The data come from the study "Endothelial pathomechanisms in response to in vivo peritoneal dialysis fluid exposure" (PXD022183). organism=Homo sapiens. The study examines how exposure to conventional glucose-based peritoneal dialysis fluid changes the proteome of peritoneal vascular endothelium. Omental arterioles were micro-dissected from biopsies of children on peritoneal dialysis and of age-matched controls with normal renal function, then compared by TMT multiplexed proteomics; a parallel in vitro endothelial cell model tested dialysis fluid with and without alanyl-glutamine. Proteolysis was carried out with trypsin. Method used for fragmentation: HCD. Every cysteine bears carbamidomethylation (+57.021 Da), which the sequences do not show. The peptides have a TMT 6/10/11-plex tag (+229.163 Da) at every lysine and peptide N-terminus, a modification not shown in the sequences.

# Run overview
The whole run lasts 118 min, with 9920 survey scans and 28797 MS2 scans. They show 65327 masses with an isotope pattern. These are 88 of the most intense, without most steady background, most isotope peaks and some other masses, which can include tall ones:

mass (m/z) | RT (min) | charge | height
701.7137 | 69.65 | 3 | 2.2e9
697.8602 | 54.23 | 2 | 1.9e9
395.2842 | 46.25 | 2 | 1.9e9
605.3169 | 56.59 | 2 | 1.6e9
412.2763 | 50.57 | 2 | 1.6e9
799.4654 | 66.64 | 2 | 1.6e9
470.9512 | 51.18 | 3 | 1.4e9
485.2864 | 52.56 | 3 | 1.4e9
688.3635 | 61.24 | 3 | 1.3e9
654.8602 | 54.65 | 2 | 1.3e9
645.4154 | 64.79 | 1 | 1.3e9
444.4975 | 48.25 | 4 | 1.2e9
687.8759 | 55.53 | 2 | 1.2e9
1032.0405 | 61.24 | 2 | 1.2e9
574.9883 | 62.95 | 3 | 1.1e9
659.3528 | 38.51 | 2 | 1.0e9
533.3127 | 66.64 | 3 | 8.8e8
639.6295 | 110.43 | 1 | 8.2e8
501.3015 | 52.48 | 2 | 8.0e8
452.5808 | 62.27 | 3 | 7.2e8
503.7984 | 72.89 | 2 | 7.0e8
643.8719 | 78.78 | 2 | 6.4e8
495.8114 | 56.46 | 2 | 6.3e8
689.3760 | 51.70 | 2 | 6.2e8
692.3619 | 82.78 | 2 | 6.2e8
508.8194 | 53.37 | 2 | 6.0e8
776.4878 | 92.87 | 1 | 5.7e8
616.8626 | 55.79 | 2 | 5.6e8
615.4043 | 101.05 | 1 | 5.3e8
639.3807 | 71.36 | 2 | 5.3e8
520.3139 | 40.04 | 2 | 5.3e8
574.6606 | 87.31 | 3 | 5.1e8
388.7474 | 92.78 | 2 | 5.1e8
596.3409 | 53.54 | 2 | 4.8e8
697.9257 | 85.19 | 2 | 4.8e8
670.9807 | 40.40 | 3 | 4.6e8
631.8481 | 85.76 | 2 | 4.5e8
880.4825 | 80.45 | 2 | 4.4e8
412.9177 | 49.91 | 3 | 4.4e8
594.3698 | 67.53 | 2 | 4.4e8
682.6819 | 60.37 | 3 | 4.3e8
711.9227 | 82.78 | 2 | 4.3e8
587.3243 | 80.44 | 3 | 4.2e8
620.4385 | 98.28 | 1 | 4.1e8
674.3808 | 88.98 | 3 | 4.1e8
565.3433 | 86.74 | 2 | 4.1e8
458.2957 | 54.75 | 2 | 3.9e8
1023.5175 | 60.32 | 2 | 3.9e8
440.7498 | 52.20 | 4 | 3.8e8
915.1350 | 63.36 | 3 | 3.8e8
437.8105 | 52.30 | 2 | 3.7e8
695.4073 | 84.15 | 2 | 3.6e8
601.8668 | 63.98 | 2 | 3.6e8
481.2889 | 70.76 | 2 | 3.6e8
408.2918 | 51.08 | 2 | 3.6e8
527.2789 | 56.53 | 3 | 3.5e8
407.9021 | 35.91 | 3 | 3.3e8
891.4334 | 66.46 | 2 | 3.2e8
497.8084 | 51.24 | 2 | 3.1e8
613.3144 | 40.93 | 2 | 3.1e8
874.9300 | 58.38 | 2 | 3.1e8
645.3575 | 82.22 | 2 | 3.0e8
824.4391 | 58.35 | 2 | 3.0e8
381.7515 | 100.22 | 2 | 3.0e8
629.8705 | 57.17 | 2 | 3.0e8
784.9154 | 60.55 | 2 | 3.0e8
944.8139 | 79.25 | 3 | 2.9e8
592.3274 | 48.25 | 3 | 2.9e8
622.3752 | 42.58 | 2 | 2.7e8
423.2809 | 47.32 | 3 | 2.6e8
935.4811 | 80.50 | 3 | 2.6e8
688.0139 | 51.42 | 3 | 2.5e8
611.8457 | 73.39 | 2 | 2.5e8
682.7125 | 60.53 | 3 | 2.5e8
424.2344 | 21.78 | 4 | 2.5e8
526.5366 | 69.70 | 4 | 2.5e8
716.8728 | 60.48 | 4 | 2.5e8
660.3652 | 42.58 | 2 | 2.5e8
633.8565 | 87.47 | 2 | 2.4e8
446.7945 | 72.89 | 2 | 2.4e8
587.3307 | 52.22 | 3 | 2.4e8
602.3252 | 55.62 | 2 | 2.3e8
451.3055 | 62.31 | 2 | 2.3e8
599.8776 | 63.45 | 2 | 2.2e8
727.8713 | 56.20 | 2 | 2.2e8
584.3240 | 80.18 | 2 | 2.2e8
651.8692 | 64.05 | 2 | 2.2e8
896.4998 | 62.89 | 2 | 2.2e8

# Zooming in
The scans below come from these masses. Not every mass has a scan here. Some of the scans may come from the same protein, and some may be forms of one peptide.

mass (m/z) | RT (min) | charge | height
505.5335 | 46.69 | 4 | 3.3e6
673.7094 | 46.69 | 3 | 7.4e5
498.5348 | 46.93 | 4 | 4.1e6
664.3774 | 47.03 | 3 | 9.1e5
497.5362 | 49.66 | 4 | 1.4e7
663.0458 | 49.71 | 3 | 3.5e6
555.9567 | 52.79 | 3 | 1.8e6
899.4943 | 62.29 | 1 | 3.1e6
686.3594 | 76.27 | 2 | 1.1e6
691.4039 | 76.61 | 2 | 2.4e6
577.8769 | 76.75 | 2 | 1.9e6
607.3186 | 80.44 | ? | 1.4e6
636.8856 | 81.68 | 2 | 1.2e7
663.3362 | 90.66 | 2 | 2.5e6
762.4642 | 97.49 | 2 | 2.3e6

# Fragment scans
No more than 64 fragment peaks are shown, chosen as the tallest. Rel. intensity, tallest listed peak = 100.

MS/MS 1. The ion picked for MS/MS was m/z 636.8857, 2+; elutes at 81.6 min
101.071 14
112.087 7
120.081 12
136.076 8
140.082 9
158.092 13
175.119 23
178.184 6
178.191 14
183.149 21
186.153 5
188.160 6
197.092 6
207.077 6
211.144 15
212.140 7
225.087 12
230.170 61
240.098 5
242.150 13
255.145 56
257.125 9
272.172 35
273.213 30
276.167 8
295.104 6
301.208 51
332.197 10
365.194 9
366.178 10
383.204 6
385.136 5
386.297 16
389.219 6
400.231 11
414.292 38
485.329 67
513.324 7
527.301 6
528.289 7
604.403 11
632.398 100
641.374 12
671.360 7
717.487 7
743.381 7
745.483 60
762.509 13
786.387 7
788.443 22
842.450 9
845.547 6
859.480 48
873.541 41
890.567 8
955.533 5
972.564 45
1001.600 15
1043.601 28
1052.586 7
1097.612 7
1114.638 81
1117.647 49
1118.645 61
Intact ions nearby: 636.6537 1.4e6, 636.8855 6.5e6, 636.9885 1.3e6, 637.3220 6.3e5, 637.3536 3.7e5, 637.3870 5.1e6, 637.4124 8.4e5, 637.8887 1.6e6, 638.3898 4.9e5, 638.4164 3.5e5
Best hit: AIAFLQQPR (confidence 99%)
Explained peaks: 175.119 y1, 272.172 y2, 400.231 y3, 528.289 y4, 641.374 y5, 788.443 y6, 859.480 y7, 972.564 y8, 301.208 b1, 414.292 b2, 485.329 b3, 632.398 b4, 745.483 b5, 873.541 b6, 1001.600 b7, 158.092 y1-NH3, 255.145 y2-NH3, 383.204 y3-NH3, 842.450 y7-NH3, 955.533 y8-NH3, 273.213 a1, 386.297 a2, 604.403 a4, 717.487 a5, 845.547 a6, 242.150 int LQ, 257.125 int QQ, 332.197 int IAF, 389.219 int FLQ, 101.071 immonium Q, 112.087 immonium R-NH3, 120.081 immonium F, 230.170 intact tag

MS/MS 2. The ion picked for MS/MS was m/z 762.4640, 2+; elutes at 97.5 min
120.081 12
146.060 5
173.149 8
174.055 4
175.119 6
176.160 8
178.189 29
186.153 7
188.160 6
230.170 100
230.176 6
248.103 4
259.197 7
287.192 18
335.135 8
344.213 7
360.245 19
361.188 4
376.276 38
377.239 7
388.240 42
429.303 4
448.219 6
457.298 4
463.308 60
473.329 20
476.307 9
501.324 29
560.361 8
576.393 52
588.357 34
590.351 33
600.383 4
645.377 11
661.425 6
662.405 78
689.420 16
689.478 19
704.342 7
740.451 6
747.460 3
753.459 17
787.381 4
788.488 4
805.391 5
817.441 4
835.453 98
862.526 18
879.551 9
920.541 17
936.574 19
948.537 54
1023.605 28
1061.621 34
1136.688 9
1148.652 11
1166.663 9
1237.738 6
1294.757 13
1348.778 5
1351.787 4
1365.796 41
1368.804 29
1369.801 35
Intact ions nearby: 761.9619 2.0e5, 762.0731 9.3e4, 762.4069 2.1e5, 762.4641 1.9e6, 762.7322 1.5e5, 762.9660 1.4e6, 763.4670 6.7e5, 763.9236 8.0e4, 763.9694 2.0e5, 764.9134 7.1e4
Best hit: GTLSGW(kyn)ILSK (confidence 90%)
Explained peaks: 376.276 y1, 463.308 y2, 576.393 y3, 689.478 y4, 879.551 y5, 936.574 y6, 1023.605 y7, 1136.688 y8, 1237.738 y9, 287.192 b1, 388.240 b2, 501.324 b3, 588.357 b4, 645.377 b5, 835.453 b6, 948.537 b7, 1061.621 b8, 1148.652 b9, 862.526 y5-NH3, 817.441 b6-H2O, 259.197 a1, 360.245 a2, 473.329 a3, 560.361 a4, 920.541 a7, 753.459 parent-H2O++, 248.103 int GW(kyn), 335.135 int SGW(kyn), 361.188 int GW(kyn)I, 448.219 int LSGW(kyn), 230.170 intact tag

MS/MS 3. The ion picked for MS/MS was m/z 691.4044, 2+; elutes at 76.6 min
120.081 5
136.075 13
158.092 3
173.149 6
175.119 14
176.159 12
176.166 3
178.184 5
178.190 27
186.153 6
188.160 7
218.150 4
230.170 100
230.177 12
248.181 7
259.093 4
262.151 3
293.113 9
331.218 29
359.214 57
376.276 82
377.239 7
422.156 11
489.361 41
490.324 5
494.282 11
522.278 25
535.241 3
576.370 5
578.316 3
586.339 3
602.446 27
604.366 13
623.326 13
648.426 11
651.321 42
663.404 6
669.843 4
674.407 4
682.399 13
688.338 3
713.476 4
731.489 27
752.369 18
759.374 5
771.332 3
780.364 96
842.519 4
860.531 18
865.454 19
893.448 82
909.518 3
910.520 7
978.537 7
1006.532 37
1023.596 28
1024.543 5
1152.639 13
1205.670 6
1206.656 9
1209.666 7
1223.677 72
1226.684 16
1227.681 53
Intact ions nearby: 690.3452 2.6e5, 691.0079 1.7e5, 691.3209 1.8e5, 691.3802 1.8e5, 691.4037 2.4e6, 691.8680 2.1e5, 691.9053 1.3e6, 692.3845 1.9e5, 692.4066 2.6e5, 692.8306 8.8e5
Best hit: EYEELIK (confidence 99%)
Explained peaks: 376.276 y1, 489.361 y2, 602.446 y3, 731.489 y4, 860.531 y5, 1023.596 y6, 359.214 b1, 522.278 b2, 651.321 b3, 780.364 b4, 893.448 b5, 1006.532 b6, 713.476 y4-H2O, 842.519 y5-H2O, 331.218 a1, 494.282 a2, 623.326 a3, 752.369 a4, 865.454 a5, 978.537 a6, 682.399 parent-H2O++, 259.093 int EE, 293.113 int YE, 422.156 int YEE, 535.241 int YEEL, 136.075 immonium Y, 230.170 intact tag

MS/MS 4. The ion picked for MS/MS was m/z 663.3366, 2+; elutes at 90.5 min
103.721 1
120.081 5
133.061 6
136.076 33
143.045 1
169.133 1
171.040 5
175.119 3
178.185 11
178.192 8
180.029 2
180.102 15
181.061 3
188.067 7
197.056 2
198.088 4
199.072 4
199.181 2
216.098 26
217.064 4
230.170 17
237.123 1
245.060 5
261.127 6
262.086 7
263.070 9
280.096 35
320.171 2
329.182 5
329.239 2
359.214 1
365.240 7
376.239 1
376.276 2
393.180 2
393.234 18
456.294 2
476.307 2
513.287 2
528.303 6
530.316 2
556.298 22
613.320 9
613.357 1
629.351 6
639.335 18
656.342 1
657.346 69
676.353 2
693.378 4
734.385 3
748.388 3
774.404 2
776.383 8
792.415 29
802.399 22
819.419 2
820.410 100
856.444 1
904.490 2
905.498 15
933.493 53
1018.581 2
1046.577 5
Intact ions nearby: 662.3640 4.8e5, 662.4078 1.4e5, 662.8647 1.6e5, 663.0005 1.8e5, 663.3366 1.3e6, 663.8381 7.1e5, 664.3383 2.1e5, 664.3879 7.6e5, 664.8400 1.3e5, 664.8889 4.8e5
Best hit: YYTYLIM(ox)N (confidence 99%)
Explained peaks: 133.061 y1, 280.096 y2, 393.180 y3, 393.234 b1, 556.298 b2, 657.346 b3, 820.410 b4, 933.493 b5, 1046.577 b6, 216.098 y2-CH4SO, 262.086 y2-H2O, 263.070 y2-NH3, 329.182 y3-CH4SO, 639.335 b3-H2O, 802.399 b4-H2O, 365.240 a1, 528.303 a2, 629.351 a3, 792.415 a4, 905.498 a5, 1018.581 a6, 261.127 int IM(ox), 136.076 immonium Y, 230.170 intact tag

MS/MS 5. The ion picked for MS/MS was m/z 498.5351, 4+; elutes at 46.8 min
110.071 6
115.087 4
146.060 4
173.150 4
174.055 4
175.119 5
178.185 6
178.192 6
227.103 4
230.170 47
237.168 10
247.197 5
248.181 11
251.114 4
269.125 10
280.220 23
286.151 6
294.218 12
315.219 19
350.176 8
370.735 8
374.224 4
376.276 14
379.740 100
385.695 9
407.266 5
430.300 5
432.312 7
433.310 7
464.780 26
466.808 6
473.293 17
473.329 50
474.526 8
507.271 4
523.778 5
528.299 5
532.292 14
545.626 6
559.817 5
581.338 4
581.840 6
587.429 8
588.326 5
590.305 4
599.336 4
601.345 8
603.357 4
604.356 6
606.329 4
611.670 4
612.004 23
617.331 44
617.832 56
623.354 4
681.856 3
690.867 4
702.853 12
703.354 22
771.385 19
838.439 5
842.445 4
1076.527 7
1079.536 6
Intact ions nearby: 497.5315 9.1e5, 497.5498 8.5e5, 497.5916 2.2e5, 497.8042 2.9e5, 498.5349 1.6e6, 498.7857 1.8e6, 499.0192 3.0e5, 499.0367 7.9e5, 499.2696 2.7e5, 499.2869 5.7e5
Best hit: KPEDW(kyn)DERPK (confidence 90%)
Explained peaks: 376.276 y1, 473.329 y2, 237.168 y2++, 315.219 y3++, 379.740 y4++, 532.292 y6++, 702.853 y9++, 587.429 b1, 294.218 b1++, 407.266 b3++, 464.780 b4++, 559.817 b5++, 617.331 b6++, 681.856 b7++, 370.735 y4-H2O++, 523.778 y6-NH3++, 227.103 int PE, 286.151 int ER, 230.170 intact tag, 617.832 b6++ isotope

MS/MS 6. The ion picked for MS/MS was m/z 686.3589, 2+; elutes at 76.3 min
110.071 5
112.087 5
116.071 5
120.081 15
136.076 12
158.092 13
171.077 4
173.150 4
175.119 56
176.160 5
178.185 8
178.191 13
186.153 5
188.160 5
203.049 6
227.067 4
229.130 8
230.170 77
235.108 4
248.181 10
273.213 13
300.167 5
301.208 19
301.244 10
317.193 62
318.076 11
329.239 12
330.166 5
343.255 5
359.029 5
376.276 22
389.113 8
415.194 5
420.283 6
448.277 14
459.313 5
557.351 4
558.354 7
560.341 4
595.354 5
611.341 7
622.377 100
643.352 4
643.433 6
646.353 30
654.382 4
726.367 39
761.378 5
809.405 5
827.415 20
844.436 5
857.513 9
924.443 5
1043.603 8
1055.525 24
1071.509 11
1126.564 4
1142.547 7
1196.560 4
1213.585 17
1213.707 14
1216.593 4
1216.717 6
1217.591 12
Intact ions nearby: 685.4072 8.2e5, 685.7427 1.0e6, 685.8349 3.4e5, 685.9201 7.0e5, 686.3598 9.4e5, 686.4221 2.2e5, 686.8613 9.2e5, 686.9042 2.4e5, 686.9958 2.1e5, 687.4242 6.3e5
Best hit: AFYDTLDAAR (confidence 99%)
Explained peaks: 175.119 y1, 317.193 y3, 646.353 y6, 761.378 y7, 924.443 y8, 1071.509 y9, 301.208 b1, 448.277 b2, 611.341 b3, 726.367 b4, 827.415 b5, 1055.525 b7, 1126.564 b8, 158.092 y1-NH3, 229.130 y2-NH3, 300.167 y3-NH3, 415.194 y4-NH3, 809.405 b5-H2O, 273.213 a1, 420.283 a2, 330.166 int DTL, 112.087 immonium R-NH3, 120.081 immonium F, 136.076 immonium Y, 230.170 intact tag

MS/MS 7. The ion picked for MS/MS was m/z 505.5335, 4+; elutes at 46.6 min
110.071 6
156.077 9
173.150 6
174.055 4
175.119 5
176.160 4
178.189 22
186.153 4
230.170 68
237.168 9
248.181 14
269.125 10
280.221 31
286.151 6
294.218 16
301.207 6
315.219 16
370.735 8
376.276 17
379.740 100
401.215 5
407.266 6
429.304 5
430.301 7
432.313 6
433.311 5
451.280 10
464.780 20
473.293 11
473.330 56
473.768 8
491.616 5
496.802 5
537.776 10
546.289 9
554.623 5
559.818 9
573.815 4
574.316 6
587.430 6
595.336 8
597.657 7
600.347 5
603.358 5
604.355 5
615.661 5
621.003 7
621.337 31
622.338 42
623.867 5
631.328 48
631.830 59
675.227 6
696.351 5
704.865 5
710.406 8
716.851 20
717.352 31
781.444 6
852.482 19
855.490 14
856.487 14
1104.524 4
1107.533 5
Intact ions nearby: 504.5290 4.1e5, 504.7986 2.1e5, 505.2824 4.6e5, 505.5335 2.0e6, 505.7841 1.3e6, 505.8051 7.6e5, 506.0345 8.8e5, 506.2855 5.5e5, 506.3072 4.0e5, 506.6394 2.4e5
Relative to scan 5, the neutral mass is about 27.99 Da heavier. The peaks in common include that scan's b1++, b3++, b4++, y1, y2, y2++, y3++ and y4++. Shifted by that mass, divided by the ion's charge: scan 5's b5++ to 573.815, b6++ to 631.328, y6++ to 546.289, y9++ to 716.851.
Best hit: KPEDW(diox)DERPK (confidence 90%)
Explained peaks: 376.276 y1, 473.330 y2, 237.168 y2++, 315.219 y3++, 379.740 y4++, 546.289 y6++, 716.851 y9++, 587.430 b1, 294.218 b1++, 407.266 b3++, 464.780 b4++, 573.815 b5++, 631.328 b6++, 370.735 y4-H2O++, 855.490 y5-H2O, 537.776 y6-NH3++, 286.151 int ER, 675.227 int PEDW(diox)D, 230.170 intact tag, 574.316 b5++ isotope, 631.830 b6++ isotope, 717.352 y9++ isotope, 856.487 y5-H2O isotope

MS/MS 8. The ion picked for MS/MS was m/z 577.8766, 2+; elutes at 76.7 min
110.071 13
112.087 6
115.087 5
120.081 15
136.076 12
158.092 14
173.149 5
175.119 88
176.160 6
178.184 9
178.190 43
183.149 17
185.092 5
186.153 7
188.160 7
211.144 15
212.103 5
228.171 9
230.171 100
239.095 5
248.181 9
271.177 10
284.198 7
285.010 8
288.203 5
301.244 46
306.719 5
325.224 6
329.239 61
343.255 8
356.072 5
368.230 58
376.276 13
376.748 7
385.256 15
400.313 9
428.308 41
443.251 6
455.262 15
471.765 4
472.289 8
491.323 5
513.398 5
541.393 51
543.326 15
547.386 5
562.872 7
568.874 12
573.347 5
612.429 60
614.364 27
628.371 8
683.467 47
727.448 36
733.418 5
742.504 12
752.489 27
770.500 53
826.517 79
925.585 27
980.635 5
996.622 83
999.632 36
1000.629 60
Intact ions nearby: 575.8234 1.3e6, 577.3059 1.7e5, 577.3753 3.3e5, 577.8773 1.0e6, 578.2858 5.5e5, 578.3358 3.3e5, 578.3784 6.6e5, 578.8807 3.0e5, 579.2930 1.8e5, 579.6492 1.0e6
Best hit: VVLAASPLR (confidence 99%)
Explained peaks: 175.119 y1, 288.203 y2, 385.256 y3, 472.289 y4, 543.326 y5, 614.364 y6, 727.448 y7, 826.517 y8, 329.239 b1, 428.308 b2, 541.393 b3, 612.429 b4, 683.467 b5, 770.500 b6, 980.635 b8, 158.092 y1-NH3, 271.177 y2-NH3, 368.230 y3-NH3, 455.262 y4-NH3, 752.489 b6-H2O, 301.244 a1, 400.313 a2, 513.398 a3, 742.504 a6, 568.874 parent-H2O++, 183.149 int PL-CO, 185.092 int SP, 211.144 int PL, 284.198 int VLA, 112.087 immonium R-NH3, 230.171 intact tag

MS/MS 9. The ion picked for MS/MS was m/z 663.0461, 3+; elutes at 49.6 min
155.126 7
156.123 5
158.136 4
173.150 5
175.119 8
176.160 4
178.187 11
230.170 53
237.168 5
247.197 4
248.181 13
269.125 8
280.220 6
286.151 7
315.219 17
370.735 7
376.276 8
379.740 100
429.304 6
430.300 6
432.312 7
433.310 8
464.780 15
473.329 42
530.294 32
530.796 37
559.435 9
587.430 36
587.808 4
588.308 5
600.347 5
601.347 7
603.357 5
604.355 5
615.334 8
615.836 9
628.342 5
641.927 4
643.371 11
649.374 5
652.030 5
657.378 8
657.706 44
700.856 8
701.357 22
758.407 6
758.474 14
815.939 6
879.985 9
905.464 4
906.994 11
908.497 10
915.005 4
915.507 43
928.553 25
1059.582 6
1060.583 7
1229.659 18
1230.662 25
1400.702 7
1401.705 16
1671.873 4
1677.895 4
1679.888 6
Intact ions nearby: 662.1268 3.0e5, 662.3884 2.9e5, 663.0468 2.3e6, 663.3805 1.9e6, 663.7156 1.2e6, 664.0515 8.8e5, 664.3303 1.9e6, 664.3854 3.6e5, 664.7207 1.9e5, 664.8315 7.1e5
Against scan 5, this peptide measures about 3.99 Da lighter. The peaks in common include scan 5's b1, b4++, y1, y2, y2++, y3++ and y4++. Moved by the same mass, divided by the ion's charge: scan 5's b6++ to 615.334, y6++ to 530.294, y9++ to 700.856.
Best hit: KPEDWDERPK (confidence 99%)
Explained peaks: 376.276 y1, 473.329 y2, 237.168 y2++, 315.219 y3++, 758.474 y4, 379.740 y4++, 1059.582 y6, 530.294 y6++, 587.808 y7++, 1400.702 y9, 700.856 y9++, 587.430 b1, 928.553 b4, 464.780 b4++, 1229.659 b6, 615.334 b6++, 370.735 y4-H2O++, 559.435 a1, 657.378 parent-NH3+++, 286.151 int ER, 230.170 intact tag, 530.796 y6++ isotope, 588.308 y7++ isotope, 615.836 b6++ isotope, 1060.583 y6 isotope, 1230.662 b6 isotope

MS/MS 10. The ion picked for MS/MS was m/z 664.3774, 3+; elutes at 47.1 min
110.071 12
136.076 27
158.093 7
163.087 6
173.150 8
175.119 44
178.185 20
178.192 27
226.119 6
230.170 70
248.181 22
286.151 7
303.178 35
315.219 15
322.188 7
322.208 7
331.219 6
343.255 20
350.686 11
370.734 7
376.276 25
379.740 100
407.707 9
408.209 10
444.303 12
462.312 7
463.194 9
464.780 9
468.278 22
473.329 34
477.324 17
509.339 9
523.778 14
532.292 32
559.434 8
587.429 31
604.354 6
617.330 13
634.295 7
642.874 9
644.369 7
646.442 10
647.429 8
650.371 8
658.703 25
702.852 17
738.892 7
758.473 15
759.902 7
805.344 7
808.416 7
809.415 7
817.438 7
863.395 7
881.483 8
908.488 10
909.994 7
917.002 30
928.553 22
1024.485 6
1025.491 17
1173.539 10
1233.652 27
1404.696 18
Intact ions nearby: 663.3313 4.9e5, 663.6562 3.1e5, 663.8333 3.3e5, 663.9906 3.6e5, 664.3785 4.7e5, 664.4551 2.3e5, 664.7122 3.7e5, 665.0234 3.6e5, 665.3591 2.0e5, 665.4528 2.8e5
Same neutral mass as scan 5, at another charge and at about the same time. The peaks in common include scan 5's b4++, b6++, y1, y2, y3++, y4++, y6++ and y9++.
Best hit: KPEDW(kyn)DERPK (confidence 90%)
Explained peaks: 376.276 y1, 473.329 y2, 315.219 y3++, 758.473 y4, 379.740 y4++, 532.292 y6++, 1404.696 y9, 702.852 y9++, 587.429 b1, 928.553 b4, 464.780 b4++, 1233.652 b6, 617.330 b6++, 759.902 b8++, 370.734 y4-H2O++, 523.778 y6-NH3++, 559.434 a1, 658.703 parent-NH3+++, 286.151 int ER, 230.170 intact tag

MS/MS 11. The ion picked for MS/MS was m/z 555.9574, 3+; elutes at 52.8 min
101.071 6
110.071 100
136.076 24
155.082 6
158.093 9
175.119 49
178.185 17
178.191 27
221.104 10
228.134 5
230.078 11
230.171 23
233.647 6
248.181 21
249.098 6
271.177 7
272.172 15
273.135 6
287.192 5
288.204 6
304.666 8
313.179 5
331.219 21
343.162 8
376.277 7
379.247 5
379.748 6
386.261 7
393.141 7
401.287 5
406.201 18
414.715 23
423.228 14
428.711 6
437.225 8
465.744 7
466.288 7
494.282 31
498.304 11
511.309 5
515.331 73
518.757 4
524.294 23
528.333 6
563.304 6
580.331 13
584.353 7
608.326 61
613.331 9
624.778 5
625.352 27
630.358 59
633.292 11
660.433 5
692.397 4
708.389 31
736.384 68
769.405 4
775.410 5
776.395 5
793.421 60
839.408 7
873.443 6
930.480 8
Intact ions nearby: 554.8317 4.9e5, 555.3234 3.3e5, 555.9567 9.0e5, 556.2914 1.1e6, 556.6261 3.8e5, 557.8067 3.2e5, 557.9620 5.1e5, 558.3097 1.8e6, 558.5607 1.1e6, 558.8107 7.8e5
Best hit: TYNQHYN(deam)NLLR (confidence 98%)
Explained peaks: 175.119 y1, 288.204 y2, 401.287 y3, 515.331 y4, 630.358 y5, 793.421 y6, 930.480 y7, 465.744 y7++, 331.219 b1, 494.282 b2, 608.326 b3, 736.384 b4, 873.443 b5, 437.225 b5++, 518.757 b6++, 633.292 b8++, 158.093 y1-NH3, 271.177 y2-NH3, 498.304 y4-NH3, 613.331 y5-NH3, 776.395 y6-NH3, 428.711 b5-NH3++, 624.778 b8-NH3++, 466.288 a2, 580.331 a3, 708.389 a4, 228.134 int NL, 230.078 int N(deam)N, 343.162 int N(deam)NL, 393.141 int YN(deam)N, 101.071 immonium Q, 110.071 immonium H, 136.076 immonium Y, 230.171 intact tag

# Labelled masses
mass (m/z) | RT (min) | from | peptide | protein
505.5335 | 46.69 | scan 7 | KPEDW(diox)DERPK | CANX
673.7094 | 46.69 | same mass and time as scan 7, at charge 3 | KPEDW(diox)DERPK | CANX
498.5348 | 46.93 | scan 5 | KPEDW(kyn)DERPK | CANX
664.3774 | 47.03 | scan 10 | KPEDW(kyn)DERPK | CANX
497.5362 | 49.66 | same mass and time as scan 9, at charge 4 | KPEDWDERPK | CANX
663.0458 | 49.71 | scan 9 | KPEDWDERPK | CANX
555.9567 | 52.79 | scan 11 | TYNQHYN(deam)NLLR | STING1
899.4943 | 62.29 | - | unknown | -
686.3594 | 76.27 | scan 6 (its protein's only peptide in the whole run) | AFYDTLDAAR | PARP10 (rests on one peptide)
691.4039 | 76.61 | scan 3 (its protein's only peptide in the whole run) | EYEELIK | NEXN (rests on one peptide)
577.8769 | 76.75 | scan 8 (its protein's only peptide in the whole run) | VVLAASPLR | PARP12 (rests on one peptide)
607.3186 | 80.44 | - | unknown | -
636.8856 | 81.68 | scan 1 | AIAFLQQPR | GART
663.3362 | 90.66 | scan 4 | YYTYLIM(ox)N | C3
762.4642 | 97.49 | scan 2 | GTLSGW(kyn)ILSK | CANX

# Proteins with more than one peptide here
- Scans 2, 5, 7, 9 and 10: 2 peptides of Calnexin (CANX, P27824). These scans cover residues 78-87 and 283-292 of its 592 residues.